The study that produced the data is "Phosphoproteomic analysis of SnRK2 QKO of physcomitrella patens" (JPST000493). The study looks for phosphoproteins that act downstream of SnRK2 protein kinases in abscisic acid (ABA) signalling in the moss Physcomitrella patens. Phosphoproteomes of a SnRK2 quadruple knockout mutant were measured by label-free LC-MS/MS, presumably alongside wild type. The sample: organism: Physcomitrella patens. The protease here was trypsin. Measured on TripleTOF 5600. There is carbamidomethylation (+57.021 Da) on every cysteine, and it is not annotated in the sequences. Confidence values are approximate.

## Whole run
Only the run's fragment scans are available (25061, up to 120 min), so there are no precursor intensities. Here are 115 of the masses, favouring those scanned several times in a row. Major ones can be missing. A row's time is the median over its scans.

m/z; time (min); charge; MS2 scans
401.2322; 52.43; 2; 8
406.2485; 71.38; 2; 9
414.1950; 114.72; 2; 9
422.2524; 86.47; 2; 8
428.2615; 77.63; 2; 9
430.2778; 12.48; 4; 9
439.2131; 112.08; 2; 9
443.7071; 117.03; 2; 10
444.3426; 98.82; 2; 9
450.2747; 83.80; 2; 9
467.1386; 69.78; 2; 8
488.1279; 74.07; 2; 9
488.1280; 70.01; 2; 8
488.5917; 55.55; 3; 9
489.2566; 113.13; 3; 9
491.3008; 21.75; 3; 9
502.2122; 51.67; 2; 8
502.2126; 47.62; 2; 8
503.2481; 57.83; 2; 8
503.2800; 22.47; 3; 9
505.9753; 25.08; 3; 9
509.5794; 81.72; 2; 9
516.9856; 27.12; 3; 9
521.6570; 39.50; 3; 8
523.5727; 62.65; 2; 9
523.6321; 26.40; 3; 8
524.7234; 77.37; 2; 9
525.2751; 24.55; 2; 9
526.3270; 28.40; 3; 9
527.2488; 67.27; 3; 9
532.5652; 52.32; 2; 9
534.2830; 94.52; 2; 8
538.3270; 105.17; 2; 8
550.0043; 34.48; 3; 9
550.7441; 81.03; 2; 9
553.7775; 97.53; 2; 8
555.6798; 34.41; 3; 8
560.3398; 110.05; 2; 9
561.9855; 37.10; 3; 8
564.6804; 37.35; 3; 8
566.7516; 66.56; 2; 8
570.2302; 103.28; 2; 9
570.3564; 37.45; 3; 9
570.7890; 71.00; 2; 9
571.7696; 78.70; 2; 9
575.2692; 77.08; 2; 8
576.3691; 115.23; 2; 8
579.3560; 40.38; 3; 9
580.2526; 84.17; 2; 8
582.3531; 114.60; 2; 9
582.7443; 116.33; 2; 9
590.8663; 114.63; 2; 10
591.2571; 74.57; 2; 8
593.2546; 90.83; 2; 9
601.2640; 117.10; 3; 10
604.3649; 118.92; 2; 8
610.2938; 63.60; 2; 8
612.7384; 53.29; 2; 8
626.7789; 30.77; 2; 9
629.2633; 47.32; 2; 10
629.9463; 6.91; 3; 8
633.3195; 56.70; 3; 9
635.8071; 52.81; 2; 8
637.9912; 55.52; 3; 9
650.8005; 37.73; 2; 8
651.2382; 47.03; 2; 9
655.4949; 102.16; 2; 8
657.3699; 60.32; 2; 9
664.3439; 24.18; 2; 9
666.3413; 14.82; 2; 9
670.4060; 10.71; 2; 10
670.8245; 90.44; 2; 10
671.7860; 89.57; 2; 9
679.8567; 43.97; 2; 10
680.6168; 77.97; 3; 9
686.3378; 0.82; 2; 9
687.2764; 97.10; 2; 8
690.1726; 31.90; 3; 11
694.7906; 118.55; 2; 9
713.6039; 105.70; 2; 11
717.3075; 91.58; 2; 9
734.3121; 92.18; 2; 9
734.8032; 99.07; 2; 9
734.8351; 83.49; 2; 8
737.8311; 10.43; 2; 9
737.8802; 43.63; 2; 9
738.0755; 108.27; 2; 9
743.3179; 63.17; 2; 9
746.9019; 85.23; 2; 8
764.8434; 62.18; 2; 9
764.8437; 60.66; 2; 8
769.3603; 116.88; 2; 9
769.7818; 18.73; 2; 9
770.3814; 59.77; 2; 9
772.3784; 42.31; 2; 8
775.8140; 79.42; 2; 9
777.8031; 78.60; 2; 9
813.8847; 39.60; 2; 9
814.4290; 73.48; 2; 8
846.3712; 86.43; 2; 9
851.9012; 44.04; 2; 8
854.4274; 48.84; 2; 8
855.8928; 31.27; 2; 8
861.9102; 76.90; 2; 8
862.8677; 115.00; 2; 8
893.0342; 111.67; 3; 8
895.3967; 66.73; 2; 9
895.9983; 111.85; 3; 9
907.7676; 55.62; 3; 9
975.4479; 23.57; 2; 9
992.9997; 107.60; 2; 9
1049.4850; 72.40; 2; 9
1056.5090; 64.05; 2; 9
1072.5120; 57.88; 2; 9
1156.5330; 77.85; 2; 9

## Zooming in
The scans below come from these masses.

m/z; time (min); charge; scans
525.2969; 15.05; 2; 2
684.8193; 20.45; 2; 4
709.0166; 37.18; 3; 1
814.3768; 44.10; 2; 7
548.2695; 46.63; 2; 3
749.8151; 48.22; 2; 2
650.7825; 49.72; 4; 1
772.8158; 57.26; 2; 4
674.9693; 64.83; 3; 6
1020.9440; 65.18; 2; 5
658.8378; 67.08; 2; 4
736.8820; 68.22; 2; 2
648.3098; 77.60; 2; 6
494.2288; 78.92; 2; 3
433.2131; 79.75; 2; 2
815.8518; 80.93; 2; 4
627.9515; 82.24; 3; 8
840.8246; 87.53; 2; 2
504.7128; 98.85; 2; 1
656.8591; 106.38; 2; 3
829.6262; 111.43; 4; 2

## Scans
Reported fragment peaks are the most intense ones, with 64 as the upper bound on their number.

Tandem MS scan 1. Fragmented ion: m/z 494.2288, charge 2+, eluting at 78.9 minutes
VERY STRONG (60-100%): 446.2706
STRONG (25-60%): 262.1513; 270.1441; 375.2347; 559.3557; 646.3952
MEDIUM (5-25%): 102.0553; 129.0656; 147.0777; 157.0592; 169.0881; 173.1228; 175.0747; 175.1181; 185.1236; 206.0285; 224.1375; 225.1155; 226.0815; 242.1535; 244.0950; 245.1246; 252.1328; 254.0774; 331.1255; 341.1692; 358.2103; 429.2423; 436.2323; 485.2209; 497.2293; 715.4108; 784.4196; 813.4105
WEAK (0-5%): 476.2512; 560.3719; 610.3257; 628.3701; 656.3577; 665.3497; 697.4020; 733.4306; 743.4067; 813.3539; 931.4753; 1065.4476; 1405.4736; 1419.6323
Candidates:
1. SSS(ph)SLALSR	fair
2. SS(ph)SSLALSR	speculative
3. S(ph)SSSLALSR	speculative
Positional isomers that this scan does not fully resolve.
Marked peaks under the best match:
y1	175.1181
y2	262.1513
y3	375.2347
y4	446.2706
y5	559.3557
y6	646.3952
b2	175.0747
b8	813.3539
y2-NH3	245.1246
y3-NH3	358.2103
y4-NH3	429.2423
y6-H2O	628.3701
y7-H3PO4	715.4108
b2-H2O	157.0592
b3-H3PO4	244.0950
b4-H3PO4	331.1255
a2	147.0777
parent-H2O 2+	485.2209

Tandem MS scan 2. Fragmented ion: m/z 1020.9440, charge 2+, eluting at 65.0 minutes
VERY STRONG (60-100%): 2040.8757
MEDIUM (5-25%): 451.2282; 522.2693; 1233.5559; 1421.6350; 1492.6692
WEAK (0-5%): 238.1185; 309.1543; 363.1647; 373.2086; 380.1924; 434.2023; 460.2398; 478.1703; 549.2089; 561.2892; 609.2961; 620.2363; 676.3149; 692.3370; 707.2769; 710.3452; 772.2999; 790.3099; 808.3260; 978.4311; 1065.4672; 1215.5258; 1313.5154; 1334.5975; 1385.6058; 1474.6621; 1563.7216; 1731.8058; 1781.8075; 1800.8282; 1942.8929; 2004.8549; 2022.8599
Candidates:
1. AAS(ph)PAAASTPASSSQDTSPEK	firm
Marked peaks:
y3	373.2086
y4	460.2398
y5	561.2892
y6	676.3149
y9	978.4311
y10	1065.4672
y12	1233.5559
y13	1334.5975
y14	1421.6350
y15	1492.6692
y16	1563.7216
y18	1731.8058
b5	478.1703
b6	549.2089
b7	620.2363
b8	707.2769
b9	808.3260
y15-H2O	1474.6621
y19-H3PO4	1800.8282
b4-H3PO4	309.1543
b5-H3PO4	380.1924
b6-H3PO4	451.2282
b7-H3PO4	522.2693
b8-H3PO4	609.2961
b9-H3PO4	710.3452
b9-H2O	790.3099
parent	2040.8757

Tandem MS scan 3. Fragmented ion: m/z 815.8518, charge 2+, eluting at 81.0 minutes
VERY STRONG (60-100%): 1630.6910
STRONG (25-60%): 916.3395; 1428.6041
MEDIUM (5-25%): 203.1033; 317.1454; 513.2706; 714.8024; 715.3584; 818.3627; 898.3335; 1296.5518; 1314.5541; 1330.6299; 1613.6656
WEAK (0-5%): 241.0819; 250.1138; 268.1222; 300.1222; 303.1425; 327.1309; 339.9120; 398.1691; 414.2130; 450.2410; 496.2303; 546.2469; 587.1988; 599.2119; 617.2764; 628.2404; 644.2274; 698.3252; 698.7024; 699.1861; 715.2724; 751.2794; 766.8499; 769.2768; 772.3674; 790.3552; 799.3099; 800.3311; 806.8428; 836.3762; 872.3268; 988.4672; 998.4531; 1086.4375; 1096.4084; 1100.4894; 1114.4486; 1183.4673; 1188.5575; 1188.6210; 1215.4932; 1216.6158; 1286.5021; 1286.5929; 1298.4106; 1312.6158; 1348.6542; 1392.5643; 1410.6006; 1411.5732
Candidates:
1. TRSS(ph)SSTEPTSLNPS	speculative
2. TRS(ph)SSSTEPTSLNPS	speculative
3. TRSSS(ph)STEPTSLNPS	speculative
4. T(ph)RSSSSTEPTSLNPS	speculative
Positional isomers that this scan does not fully resolve.
Marked peaks under the best match:
y2	203.1033
y3	317.1454
y7	715.3584
y12	1286.5021
b5	599.2119
b8	916.3395
b10	1114.4486
b12	1314.5541
b13	1428.6041
b13 2+	714.8024
y3-NH3	300.1222
y7-NH3	698.3252
y12-H3PO4	1188.5575
b4-H3PO4	414.2130
b7-H2O	769.2768
b8-H3PO4	818.3627
b8-H2O	898.3335
b11-H2O	1183.4673
b12-H2O	1296.5518
b13-H3PO4	1330.6299
b13-H2O	1410.6006
b13-NH3	1411.5732
a10	1086.4375
parent-H3PO4 2+	766.8499
parent-H2O 2+	806.8428
parent	1630.6910

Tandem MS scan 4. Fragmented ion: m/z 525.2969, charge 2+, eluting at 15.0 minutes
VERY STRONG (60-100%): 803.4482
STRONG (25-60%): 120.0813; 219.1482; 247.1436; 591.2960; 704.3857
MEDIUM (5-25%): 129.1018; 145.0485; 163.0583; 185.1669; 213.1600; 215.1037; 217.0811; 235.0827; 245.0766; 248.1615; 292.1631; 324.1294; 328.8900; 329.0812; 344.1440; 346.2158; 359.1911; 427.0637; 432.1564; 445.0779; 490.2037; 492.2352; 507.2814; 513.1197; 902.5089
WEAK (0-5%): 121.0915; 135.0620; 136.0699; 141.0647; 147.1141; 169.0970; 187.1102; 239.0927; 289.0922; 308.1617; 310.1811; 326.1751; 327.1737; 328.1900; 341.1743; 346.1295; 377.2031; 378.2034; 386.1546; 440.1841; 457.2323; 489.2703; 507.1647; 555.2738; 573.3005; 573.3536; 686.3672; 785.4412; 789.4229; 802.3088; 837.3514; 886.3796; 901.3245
Candidates:
1. FVVIVDETK	firm
Marked peaks:
y1	147.1141
y2	248.1615
y3	377.2031
y4	492.2352
y5	591.2960
y6	704.3857
y7	803.4482
y8	902.5089
b2	247.1436
b3	346.2158
y1-H2O	129.1018
y3-H2O	359.1911
y6-H2O	686.3672
y7-H2O	785.4412
a2	219.1482
internal VI-CO	185.1669
internal VD-CO	187.1102
internal VI	213.1600
internal VD	215.1037
internal DE-CO	217.0811
internal DE	245.0766
internal IVD	328.1900
internal VDE	344.1440
internal IVDE	457.2323
imm. F	120.0813

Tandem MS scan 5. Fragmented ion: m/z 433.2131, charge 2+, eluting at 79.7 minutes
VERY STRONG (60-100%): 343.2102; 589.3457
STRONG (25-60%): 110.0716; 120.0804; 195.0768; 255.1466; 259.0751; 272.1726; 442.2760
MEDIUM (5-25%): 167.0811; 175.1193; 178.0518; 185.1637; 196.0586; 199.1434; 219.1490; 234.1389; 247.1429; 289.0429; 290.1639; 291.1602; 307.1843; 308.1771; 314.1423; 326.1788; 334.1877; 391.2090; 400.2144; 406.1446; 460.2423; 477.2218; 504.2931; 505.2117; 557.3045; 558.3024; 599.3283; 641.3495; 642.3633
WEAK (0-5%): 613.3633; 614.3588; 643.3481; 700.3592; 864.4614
Candidates:
1. EM(ox)FVAPR	good
Marked peaks:
y1	175.1193
y2	272.1726
y3	343.2102
y4	442.2760
y5	589.3457
y2-NH3	255.1466
y3-NH3	326.1788
b2-H2O	259.0751
b3-H2O	406.1446
b4-H2O	505.2117
internal FV-CO	219.1490
internal FV	247.1429
imm. F	120.0804

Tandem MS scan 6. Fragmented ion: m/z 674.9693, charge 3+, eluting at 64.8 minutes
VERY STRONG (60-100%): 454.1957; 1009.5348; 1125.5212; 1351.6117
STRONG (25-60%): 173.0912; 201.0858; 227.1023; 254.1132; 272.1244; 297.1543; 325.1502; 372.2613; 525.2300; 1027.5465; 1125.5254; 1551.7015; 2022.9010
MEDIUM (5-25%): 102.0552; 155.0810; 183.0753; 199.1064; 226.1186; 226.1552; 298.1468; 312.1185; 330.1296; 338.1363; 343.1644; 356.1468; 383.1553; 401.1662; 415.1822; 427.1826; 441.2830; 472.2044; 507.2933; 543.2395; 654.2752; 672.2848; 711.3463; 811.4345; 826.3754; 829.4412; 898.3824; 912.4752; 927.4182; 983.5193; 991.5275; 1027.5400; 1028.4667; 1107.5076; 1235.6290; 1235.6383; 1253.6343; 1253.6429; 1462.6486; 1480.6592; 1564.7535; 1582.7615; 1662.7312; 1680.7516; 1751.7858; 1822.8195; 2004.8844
Candidates:
1. EAAAEAEPEPTTDATS(ph)PKK	firm
Marked peaks:
y3	372.2613
y6	711.3463
y7	826.3754
y8	927.4182
y9	1028.4667
y10	1125.5212
y12	1351.6117
y13	1480.6592
y14	1551.7015
y15	1680.7516
y16	1751.7858
y17	1822.8195
b2	201.0858
b3	272.1244
b4	343.1644
b5	472.2044
b6	543.2395
b7	672.2848
b9	898.3824
y4-H3PO4	441.2830
y8-H3PO4	829.4412
y10-H3PO4	1027.5400
y10-H2O	1107.5076
y12-H3PO4	1253.6343
y13-H2O	1462.6486
y15-H3PO4	1582.7615
y15-H2O	1662.7312
b2-H2O	183.0753
b3-H2O	254.1132
b4-H2O	325.1502
b5-H2O	454.1957
b6-H2O	525.2300
b7-H2O	654.2752
a1	102.0552
a2	173.0912
parent	2022.9010
internal PT	199.1064
internal PK	226.1552
internal EP	227.1023
internal EAE-H2O	312.1185
internal EAE	330.1296
internal EPE-H2O	338.1363
internal EPE	356.1468
internal AEAE	401.1662
internal PTTD	415.1822
internal EAEP	427.1826

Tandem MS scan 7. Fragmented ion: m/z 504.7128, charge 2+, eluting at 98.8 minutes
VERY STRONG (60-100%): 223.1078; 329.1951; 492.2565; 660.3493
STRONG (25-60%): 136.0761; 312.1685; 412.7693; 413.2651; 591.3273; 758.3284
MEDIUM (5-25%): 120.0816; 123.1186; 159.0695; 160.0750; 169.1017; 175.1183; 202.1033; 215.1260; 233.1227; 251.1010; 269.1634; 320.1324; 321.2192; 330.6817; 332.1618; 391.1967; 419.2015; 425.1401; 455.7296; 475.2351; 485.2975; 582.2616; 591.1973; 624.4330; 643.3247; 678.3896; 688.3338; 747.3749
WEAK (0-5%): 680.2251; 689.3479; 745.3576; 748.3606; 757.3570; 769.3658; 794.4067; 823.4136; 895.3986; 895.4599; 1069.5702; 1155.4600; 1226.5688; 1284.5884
Candidates:
1. SYS(ph)VYPGR	firm
Marked peaks:
y1	175.1183
y3	329.1951
y4	492.2565
y5	591.3273
y6	758.3284
b2	251.1010
b5	680.2251
y3-NH3	312.1685
y4-NH3	475.2351
y6-H3PO4	660.3493
y6-H3PO4 2+	330.6817
y7-H3PO4	823.4136
b5-H3PO4	582.2616
a2	223.1078
parent-H3PO4 2+	455.7296
imm. Y	136.0761

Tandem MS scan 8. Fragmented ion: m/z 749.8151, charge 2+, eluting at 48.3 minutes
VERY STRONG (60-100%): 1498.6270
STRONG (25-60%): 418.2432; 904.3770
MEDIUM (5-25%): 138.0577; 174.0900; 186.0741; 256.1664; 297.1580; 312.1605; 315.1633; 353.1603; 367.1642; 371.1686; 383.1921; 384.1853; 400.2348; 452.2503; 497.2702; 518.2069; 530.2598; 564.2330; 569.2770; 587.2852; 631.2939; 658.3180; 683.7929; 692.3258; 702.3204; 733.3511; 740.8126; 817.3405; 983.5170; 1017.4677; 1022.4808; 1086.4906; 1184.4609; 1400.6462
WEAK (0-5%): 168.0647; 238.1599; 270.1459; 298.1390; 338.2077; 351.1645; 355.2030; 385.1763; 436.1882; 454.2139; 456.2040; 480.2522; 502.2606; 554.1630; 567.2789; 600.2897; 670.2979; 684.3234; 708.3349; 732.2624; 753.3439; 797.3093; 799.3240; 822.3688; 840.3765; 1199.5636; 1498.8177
Candidates:
1. NSLS(ph)LSDALM(ox)HTN	firm
Marked peaks:
y3	371.1686
y4	518.2069
y5	631.2939
y6	702.3204
y7	817.3405
y8	904.3770
y9	1017.4677
y10	1184.4609
b3	315.1633
b7	797.3093
b12 2+	683.7929
y3-H2O	353.1603
y6-H2O	684.3234
y10-H3PO4	1086.4906
y11-H3PO4	1199.5636
y11-H3PO4 2+	600.2897
b3-H2O	297.1580
b3-NH3	298.1390
b4-H3PO4	384.1853
b5-H3PO4	497.2702
a2	174.0900
parent-H2O 2+	740.8126
parent	1498.6270

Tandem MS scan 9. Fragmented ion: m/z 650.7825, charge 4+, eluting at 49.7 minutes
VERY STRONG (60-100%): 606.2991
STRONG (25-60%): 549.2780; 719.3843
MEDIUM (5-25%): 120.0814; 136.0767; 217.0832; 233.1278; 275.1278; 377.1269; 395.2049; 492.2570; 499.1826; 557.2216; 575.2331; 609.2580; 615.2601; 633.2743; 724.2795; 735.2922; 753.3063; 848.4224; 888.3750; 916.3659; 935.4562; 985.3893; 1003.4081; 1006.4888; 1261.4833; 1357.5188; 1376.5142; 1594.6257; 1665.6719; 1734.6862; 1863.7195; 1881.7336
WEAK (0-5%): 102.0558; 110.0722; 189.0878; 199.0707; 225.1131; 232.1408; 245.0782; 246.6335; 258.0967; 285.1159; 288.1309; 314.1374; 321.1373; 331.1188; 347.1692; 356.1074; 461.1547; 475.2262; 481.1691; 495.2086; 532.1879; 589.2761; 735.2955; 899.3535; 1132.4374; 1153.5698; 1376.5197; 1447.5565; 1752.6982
Candidates:
1. HHGYNSGYSEEDAFASELGGPYGR	firm
Marked peaks:
y2	232.1408
y3	395.2049
y4	492.2570
y4 2+	246.6335
y5	549.2780
y6	606.2991
y7	719.3843
y8	848.4224
y9	935.4562
y10	1006.4888
y11	1153.5698
b2	275.1278
b4	495.2086
b5	609.2580
b7	753.3063
b8	916.3659
b9	1003.4081
b10	1132.4374
b11	1261.4833
b12	1376.5142
b13	1447.5565
b13 2+	724.2795
b14	1594.6257
b15	1665.6719
b16	1752.6982
b17	1881.7336
y4-NH3	475.2262
y6-NH3	589.2761
b3-H2O	314.1374
b7-H2O	735.2955
b8-NH3	899.3535
b9-H2O	985.3893
b16-H2O	1734.6862
b17-H2O	1863.7195
a8	888.3750
internal SE-CO	189.0878
internal SE-H2O	199.0707
internal SE	217.0832
internal ED	245.0782
internal SEED	461.1547
imm. E	102.0558
imm. H	110.0722
imm. F	120.0814
imm. Y	136.0767

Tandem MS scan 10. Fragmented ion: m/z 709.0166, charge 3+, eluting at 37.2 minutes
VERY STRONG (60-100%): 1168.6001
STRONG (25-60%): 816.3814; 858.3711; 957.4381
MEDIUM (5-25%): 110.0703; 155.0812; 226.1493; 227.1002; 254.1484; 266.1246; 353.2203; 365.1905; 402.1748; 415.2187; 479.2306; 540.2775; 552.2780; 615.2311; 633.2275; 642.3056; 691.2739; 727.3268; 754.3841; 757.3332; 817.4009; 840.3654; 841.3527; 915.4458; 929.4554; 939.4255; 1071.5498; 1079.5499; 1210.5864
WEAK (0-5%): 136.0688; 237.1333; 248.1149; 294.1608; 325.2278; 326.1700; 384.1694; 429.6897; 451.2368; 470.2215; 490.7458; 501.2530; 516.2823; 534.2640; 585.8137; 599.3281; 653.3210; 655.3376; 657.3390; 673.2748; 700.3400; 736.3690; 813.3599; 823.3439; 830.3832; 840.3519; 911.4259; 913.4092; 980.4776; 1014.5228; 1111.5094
Candidates:
1. AGHVNYDTVPGVVYTHPEVA	firm
Marked peaks:
y4	415.2187
y5	552.2780
y6	653.3210
y7	816.3814
y8	915.4458
y9	1014.5228
y10	1071.5498
y11	1168.6001
b3	266.1246
b4	365.1905
b5	479.2306
b6	642.3056
b7	757.3332
b8	858.3711
b8 2+	429.6897
b9	957.4381
b11	1111.5094
b12	1210.5864
b13 2+	655.3376
y5-H2O	534.2640
b3-H2O	248.1149
b8-H2O	840.3654
b8-NH3	841.3527
b9-H2O	939.4255
b9-H2O 2+	470.2215
a5	451.2368
a8	830.3832
internal PG	155.0812
internal PE	227.1002
internal HV	237.1333
internal VPG	254.1484
internal PEV	326.1700
internal VPGV	353.2203
internal YTH	402.1748
internal PGVVY	516.2823
imm. H	110.0703

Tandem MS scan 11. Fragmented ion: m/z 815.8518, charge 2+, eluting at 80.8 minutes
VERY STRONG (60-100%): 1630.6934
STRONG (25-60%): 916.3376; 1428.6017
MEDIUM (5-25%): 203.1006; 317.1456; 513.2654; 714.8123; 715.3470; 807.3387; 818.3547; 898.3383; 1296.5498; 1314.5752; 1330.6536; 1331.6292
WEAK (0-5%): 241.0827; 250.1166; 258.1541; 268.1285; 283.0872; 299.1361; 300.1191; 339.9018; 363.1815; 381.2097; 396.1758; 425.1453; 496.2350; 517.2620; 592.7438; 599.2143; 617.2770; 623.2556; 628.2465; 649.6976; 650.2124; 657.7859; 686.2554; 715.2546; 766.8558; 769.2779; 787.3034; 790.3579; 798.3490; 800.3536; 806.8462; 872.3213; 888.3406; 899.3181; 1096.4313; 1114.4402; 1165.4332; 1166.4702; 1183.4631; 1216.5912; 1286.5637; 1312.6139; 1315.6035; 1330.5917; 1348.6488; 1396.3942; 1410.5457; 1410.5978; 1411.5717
Candidates:
1. TRSSSS(ph)TEPTSLNPS	speculative
2. TRS(ph)SSSTEPTSLNPS	speculative
3. TRSS(ph)SSTEPTSLNPS	speculative
4. TRSSS(ph)STEPTSLNPS	speculative
Positional isomers that this scan does not fully resolve.
Marked peaks under the best match:
y2	203.1006
y3	317.1456
y5	517.2620
b2	258.1541
b6	686.2554
b7	787.3034
b8	916.3376
b10	1114.4402
b12	1314.5752
b12 2+	657.7859
b13	1428.6017
b13 2+	714.8123
y3-H2O	299.1361
y3-NH3	300.1191
b7-H2O	769.2779
b8-H3PO4	818.3547
b8-H2O	898.3383
b8-NH3	899.3181
b10-H2O	1096.4313
b11-H2O	1183.4631
b12-H3PO4	1216.5912
b12-H2O	1296.5498
b13-H2O	1410.5978
b13-NH3	1411.5717
a8	888.3406
a12	1286.5637
parent-H3PO4 2+	766.8558
parent-H2O 2+	806.8462
parent-NH3 2+	807.3387
parent	1630.6934
internal PTSLN	513.2654

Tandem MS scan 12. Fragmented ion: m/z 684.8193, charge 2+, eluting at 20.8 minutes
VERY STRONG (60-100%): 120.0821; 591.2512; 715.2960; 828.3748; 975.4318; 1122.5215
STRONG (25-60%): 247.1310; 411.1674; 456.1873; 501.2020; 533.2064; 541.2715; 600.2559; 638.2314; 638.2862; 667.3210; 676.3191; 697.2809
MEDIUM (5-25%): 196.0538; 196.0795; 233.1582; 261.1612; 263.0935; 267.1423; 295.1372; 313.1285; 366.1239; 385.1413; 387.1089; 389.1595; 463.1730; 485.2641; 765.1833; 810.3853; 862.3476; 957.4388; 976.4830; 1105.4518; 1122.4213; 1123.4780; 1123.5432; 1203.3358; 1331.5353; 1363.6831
Candidates:
1. DAEGQDVLFFID	good
Marked peaks:
y2	247.1310
y4	541.2715
b5	501.2020
b7	715.2960
b8	828.3748
b10	1122.5215
b7-H2O	697.2809
b9-H2O	957.4388
parent-NH3 2+	676.3191
internal LF	261.1612
imm. F	120.0821

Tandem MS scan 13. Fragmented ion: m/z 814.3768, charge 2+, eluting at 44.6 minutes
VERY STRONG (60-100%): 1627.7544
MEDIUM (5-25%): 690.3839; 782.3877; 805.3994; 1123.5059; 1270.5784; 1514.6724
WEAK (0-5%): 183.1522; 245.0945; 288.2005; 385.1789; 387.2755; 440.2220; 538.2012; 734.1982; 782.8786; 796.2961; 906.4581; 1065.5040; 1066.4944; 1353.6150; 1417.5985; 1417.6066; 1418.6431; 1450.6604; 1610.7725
Candidates:
1. IT(ph)QNMNRKCNLR	tentative
Marked peaks:
y2	288.2005
y5	690.3839
y11	1514.6724
b8	1066.4944
parent	1627.7544

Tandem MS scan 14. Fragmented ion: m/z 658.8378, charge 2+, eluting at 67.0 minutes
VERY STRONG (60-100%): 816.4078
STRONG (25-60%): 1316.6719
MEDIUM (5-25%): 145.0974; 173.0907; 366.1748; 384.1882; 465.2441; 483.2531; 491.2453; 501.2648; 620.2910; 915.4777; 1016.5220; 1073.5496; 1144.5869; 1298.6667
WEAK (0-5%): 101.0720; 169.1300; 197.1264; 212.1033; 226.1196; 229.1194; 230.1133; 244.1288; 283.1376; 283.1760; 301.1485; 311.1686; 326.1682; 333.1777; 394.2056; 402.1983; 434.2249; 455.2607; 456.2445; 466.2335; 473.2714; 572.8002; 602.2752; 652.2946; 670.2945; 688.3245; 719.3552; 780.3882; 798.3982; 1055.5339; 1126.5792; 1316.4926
Candidates:
1. TAAGTVPVEGTGEK	firm
Marked peaks:
y3	333.1777
y4	434.2249
y5	491.2453
y6	620.2910
y7	719.3552
y8	816.4078
y9	915.4777
y10	1016.5220
y11	1073.5496
y12	1144.5869
y12 2+	572.8002
b2	173.0907
b3	244.1288
b4	301.1485
b5	402.1983
b6	501.2648
y6-H2O	602.2752
y8-H2O	798.3982
y11-H2O	1055.5339
y12-H2O	1126.5792
b3-H2O	226.1196
b4-H2O	283.1376
b5-H2O	384.1882
b6-H2O	483.2531
a2	145.0974
a6	473.2714
parent	1316.6719
internal VP	197.1264
internal AGT-H2O	212.1033
internal VE	229.1194
internal AGT	230.1133
internal PVE	326.1682

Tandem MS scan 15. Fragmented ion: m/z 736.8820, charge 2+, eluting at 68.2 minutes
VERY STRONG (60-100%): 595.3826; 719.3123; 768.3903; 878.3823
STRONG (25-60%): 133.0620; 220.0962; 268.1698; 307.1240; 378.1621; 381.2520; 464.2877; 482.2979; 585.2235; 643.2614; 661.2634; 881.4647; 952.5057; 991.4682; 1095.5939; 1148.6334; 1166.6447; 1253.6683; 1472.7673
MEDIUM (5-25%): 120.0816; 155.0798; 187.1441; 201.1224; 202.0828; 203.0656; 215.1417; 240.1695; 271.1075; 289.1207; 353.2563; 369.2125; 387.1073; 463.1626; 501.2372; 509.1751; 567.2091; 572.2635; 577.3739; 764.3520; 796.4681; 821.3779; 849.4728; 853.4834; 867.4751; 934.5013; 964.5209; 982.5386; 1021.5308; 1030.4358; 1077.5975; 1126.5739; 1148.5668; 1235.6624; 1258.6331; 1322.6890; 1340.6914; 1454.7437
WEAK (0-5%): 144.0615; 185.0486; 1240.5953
Candidates:
1. TLPGLIGGSADLASSN	firm
Marked peaks:
y1	133.0620
y2	220.0962
y3	307.1240
y4	378.1621
y8	764.3520
y9	821.3779
y10	878.3823
y11	991.4682
y14	1258.6331
b2	215.1417
b4	369.2125
b5	482.2979
b6	595.3826
b9	796.4681
b11	982.5386
b12	1095.5939
b13	1166.6447
b14	1253.6683
b15	1340.6914
y2-H2O	202.0828
y2-NH3	203.0656
y14-H2O	1240.5953
b5-H2O	464.2877
b6-H2O	577.3739
b10-H2O	849.4728
b11-H2O	964.5209
b12-H2O	1077.5975
b13-H2O	1148.6334
b14-H2O	1235.6624
b15-H2O	1322.6890
a2	187.1441
parent	1472.7673
internal LPGL	381.2520

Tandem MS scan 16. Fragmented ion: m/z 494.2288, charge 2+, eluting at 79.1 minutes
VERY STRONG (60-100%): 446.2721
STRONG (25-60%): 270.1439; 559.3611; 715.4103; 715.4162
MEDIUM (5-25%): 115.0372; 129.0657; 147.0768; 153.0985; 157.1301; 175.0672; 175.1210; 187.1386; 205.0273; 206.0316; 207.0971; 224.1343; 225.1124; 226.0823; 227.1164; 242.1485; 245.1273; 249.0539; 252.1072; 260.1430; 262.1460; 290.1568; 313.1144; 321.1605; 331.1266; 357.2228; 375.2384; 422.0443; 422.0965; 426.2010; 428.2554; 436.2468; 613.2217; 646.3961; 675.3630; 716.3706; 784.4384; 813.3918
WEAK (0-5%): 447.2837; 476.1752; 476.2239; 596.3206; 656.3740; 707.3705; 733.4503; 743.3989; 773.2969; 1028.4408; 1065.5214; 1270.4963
Candidates:
1. SSS(ph)SLALSR	good
Marked peaks:
y1	175.1210
y2	262.1460
y3	375.2384
y4	446.2721
y5	559.3611
y6	646.3961
y7	813.3918
b6	613.2217
y2-NH3	245.1273
y3-H2O	357.2228
y4-H2O	428.2554
y7-H3PO4	715.4103
b4-H3PO4	331.1266
a2	147.0768

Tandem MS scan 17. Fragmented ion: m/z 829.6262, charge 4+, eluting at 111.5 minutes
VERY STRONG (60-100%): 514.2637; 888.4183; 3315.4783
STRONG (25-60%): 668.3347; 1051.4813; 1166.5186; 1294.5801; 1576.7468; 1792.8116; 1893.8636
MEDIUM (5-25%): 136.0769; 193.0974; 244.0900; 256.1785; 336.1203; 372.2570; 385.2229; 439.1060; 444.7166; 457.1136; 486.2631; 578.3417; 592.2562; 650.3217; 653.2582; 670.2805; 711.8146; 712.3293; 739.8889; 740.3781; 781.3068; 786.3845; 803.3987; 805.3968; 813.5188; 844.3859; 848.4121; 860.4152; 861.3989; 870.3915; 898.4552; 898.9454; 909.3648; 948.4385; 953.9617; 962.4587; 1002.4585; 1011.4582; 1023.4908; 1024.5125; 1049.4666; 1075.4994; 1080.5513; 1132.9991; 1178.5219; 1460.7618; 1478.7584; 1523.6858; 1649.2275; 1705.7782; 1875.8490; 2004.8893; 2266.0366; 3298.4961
Candidates:
1. RVEEPGYGYDQQTSEPTSLESGTQHS(ph)PKK	good
Marked peaks:
y3	372.2570
y8	962.4587
y9	1049.4666
y10	1178.5219
y14	1576.7468
y15	1705.7782
y16	1792.8116
y17	1893.8636
y18 2+	1011.4582
y19 2+	1075.4994
y20 2+	1132.9991
b2	256.1785
b3	385.2229
b4	514.2637
b6	668.3347
b8	888.4183
b8 2+	444.7166
b9	1051.4813
b10	1166.5186
b11	1294.5801
b12 2+	711.8146
b13	1523.6858
b15 2+	870.3915
y5-H3PO4	578.3417
y10-H3PO4	1080.5513
y14-H3PO4	1478.7584
y14-H3PO4 2+	739.8889
y15-H2O 2+	844.3859
y17-H2O	1875.8490
y17-H3PO4 2+	898.4552
y18-NH3	2004.8893
y18-H2O 2+	1002.4585
b6-H2O	650.3217
a9	1023.4908
parent	3315.4783
internal GYD	336.1203
internal PGYGYD	653.2582
imm. Y	136.0769

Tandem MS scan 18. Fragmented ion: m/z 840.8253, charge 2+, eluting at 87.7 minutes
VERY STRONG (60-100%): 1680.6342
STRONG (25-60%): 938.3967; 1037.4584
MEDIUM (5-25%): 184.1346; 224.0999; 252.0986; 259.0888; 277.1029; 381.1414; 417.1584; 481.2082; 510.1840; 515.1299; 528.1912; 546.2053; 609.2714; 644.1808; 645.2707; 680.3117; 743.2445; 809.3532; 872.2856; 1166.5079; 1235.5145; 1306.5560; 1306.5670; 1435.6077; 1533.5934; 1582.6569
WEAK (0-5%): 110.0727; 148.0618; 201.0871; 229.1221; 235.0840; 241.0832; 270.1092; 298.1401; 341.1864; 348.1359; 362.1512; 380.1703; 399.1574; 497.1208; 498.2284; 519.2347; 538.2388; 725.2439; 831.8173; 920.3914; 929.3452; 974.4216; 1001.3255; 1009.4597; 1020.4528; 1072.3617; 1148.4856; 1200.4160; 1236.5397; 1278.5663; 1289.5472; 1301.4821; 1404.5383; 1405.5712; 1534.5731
Candidates:
1. HNQTGAAEEVES(ph)AEE	firm
Marked peaks:
y1	148.0618
y2	277.1029
y3	348.1359
y4	515.1299
y5	644.1808
y6	743.2445
y7	872.2856
y8	1001.3255
y9	1072.3617
y11	1200.4160
y12	1301.4821
b3	380.1703
b4	481.2082
b5	538.2388
b6	609.2714
b7	680.3117
b8	809.3532
b9	938.3967
b10	1037.4584
b10 2+	519.2347
b11	1166.5079
b13	1404.5383
b14	1533.5934
y2-H2O	259.0888
y4-H3PO4	417.1584
y4-H2O	497.1208
y5-H3PO4	546.2053
y6-H3PO4	645.2707
y6-H2O	725.2439
b2-NH3	235.0840
b3-H2O	362.1512
b9-H2O	920.3914
b10-NH3	1020.4528
b11-H2O	1148.4856
b12-H3PO4	1235.5145
b13-H3PO4	1306.5670
b14-H3PO4	1435.6077
parent-H2O 2+	831.8173
parent	1680.6342
internal AE	201.0871
imm. H	110.0727

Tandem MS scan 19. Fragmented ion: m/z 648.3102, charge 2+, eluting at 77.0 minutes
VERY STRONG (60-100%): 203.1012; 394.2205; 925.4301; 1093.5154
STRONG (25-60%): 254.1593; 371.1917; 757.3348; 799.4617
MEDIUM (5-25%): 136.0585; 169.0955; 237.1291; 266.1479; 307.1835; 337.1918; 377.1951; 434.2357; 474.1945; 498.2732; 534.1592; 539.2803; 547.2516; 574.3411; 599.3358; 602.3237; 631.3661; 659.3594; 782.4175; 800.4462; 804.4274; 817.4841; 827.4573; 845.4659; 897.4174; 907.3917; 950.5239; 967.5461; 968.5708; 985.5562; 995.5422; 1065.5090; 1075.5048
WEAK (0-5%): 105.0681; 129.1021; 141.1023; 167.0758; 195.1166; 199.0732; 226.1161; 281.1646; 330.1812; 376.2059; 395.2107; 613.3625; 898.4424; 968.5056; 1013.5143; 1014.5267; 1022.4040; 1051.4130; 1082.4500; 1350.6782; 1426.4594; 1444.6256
Candidates:
1. RPAS(ph)PPAPAPAPS	fair
Marked peaks:
y2	203.1012
y4	371.1917
y6	539.2803
y9	804.4274
b2	254.1593
b7	757.3348
b9	925.4301
b11	1093.5154
b3-H2O	307.1835
b4-H3PO4	394.2205
b7-H3PO4	659.3594
b7-H3PO4 2+	330.1812
b9-H3PO4	827.4573
b11-H3PO4	995.5422
b11-H2O	1075.5048
b11-H3PO4 2+	498.2732
internal PA-CO	141.1023
internal PA	169.0955
internal PPA	266.1479
internal PPAPA	434.2357

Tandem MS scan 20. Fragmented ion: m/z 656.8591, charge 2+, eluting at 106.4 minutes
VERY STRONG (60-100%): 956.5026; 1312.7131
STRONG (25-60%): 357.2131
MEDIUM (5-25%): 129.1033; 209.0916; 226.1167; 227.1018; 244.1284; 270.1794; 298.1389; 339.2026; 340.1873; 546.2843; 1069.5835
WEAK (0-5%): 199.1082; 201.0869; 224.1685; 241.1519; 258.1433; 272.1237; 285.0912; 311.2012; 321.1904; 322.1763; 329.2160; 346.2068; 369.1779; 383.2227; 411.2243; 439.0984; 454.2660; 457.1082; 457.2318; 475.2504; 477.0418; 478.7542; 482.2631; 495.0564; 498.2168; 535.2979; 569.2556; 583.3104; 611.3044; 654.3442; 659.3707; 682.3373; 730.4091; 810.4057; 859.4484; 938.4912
Candidates:
1. DKIPEAIAEAQK	firm
Marked peaks:
y3	346.2068
y4	475.2504
y5	546.2843
y6	659.3707
y7	730.4091
y8	859.4484
y9	956.5026
y9 2+	478.7542
y10	1069.5835
y10 2+	535.2979
b2	244.1284
b3	357.2131
b4	454.2660
b5	583.3104
b6	654.3442
y1-H2O	129.1033
y2-NH3	258.1433
y9-H2O	938.4912
b2-H2O	226.1167
b2-NH3	227.1018
b3-H2O	339.2026
b3-NH3	340.1873
b8-NH3 2+	411.2243
a3	329.2160
parent	1312.7131
internal EA	201.0869
internal AEA	272.1237
internal PEA	298.1389
internal PEAIA	482.2631
internal PEAIAE	611.3044

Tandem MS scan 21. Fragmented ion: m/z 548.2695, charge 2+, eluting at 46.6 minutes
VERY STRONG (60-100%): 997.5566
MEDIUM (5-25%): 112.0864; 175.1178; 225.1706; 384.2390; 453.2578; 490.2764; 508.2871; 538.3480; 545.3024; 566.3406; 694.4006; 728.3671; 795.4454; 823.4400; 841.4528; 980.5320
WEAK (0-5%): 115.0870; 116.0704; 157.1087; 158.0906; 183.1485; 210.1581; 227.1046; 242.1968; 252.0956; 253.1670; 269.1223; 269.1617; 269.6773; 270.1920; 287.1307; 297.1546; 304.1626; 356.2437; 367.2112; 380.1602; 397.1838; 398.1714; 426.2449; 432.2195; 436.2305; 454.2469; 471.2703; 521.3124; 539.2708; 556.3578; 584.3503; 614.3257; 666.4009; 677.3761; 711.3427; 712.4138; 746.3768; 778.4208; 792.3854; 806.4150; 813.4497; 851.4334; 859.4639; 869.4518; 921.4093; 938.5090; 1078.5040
Candidates:
1. RLNS(ph)IQER	firm
Marked peaks:
y1	175.1178
y2	304.1626
y3	432.2195
y4	545.3024
b2	270.1920
b3	384.2390
b6	792.3854
b7	921.4093
y1-H2O	157.1087
y1-NH3	158.0906
y2-NH3	287.1307
y5-H3PO4	614.3257
y6-H3PO4	728.3671
y7-H3PO4	841.4528
b2-NH3	253.1670
b3-NH3	367.2112
b4-H3PO4	453.2578
b5-H3PO4	566.3406
b6-H3PO4	694.4006
b7-H3PO4	823.4400
a2	242.1968
a3	356.2437
parent-H2O 2+	539.2708
imm. R-NH3	112.0864

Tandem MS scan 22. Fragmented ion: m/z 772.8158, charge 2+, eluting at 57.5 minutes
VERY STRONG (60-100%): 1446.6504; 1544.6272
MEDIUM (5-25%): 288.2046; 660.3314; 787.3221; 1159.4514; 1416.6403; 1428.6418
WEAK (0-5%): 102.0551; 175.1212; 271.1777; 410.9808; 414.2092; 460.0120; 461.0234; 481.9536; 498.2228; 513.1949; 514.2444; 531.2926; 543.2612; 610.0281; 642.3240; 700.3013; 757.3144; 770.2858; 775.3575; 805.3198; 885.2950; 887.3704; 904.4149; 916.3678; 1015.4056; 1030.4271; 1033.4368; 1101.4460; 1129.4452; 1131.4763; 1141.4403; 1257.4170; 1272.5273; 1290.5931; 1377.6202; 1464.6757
Candidates:
1. S(ph)STREEDENELR	fair
2. SS(ph)TREEDENELR	speculative
Positional isomers that this scan does not fully resolve.
Marked peaks under the best match:
y1	175.1212
y2	288.2046
y4	531.2926
y5	660.3314
y6	775.3575
y7	904.4149
y8	1033.4368
y10	1290.5931
y11	1377.6202
b6	770.2858
b7	885.2950
b10	1257.4170
y2-NH3	271.1777
y5-H2O	642.3240
y7-NH3	887.3704
b4-H3PO4	414.2092
b5-H3PO4	543.2612
b7-H3PO4	787.3221
b8-H3PO4	916.3678
b9-H3PO4	1030.4271
b10-H3PO4	1159.4514
b11-H3PO4	1272.5273
parent	1544.6272
imm. E	102.0551

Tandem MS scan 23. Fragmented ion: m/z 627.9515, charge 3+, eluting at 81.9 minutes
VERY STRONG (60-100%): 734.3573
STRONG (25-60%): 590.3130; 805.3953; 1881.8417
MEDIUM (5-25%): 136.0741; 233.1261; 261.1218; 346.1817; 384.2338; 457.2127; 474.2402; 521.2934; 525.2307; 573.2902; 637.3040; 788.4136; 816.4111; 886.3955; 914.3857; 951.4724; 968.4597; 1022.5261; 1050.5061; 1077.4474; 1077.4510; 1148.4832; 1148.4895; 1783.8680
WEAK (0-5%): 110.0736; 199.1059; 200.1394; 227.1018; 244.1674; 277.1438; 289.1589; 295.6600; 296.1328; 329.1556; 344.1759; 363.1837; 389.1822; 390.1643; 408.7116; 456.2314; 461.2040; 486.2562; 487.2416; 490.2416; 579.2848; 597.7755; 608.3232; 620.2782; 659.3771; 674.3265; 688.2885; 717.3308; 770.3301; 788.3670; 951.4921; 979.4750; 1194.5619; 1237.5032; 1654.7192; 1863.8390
Candidates:
1. NIRHS(ph)PEYAPYQGGGR	firm
Marked peaks:
y3	289.1589
y4	346.1817
y5	474.2402
y6	637.3040
y7	734.3573
y8	805.3953
y9	968.4597
y11	1194.5619
y11 2+	597.7755
y14	1654.7192
b3	384.2338
b4	521.2934
b5	688.2885
b7	914.3857
b8	1077.4510
b9	1148.4895
y4-NH3	329.1556
y5-NH3	457.2127
y6-NH3	620.2782
y7-NH3	717.3308
y8-NH3	788.3670
b5-H3PO4	590.3130
b5-H3PO4 2+	295.6600
b7-H3PO4	816.4111
b7-H3PO4 2+	408.7116
b8-H3PO4	979.4750
b8-H3PO4 2+	490.2416
b9-H3PO4	1050.5061
a2	200.1394
a7	886.3955
parent	1881.8417
internal PE-CO	199.1059
internal PE	227.1018
internal PY-CO	233.1261
internal PY	261.1218
internal PYQ	389.1822
internal PEY	390.1643
internal PEYA	461.2040
imm. H	110.0736
imm. Y	136.0741

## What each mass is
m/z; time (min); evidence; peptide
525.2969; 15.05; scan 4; FVVIVDETK
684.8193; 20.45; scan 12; DAEGQDVLFFID
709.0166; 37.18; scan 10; AGHVNYDTVPGVVYTHPEVA
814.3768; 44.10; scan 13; IT(ph)QNMNRKCNLR (only a guess)
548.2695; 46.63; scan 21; RLNS(ph)IQER
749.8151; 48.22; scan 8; NSLS(ph)LSDALM(ox)HTN
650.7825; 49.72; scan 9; HHGYNSGYSEEDAFASELGGPYGR
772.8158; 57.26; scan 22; S(ph)STREEDENELR (site uncertain)
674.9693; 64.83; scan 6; EAAAEAEPEPTTDATS(ph)PKK
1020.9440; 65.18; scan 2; AAS(ph)PAAASTPASSSQDTSPEK
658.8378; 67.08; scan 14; TAAGTVPVEGTGEK
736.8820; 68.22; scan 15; TLPGLIGGSADLASSN
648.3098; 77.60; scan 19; RPAS(ph)PPAPAPAPS (uncertain)
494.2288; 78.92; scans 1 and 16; SSS(ph)SLALSR
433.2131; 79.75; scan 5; EM(ox)FVAPR
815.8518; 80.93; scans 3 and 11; TRSS(ph)SSTEPTSLNPS (site uncertain)
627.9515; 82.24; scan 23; NIRHS(ph)PEYAPYQGGGR
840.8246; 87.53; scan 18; HNQTGAAEEVES(ph)AEE
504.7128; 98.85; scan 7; SYS(ph)VYPGR
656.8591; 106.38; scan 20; DKIPEAIAEAQK
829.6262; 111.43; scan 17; RVEEPGYGYDQQTSEPTSLESGTQHS(ph)PKK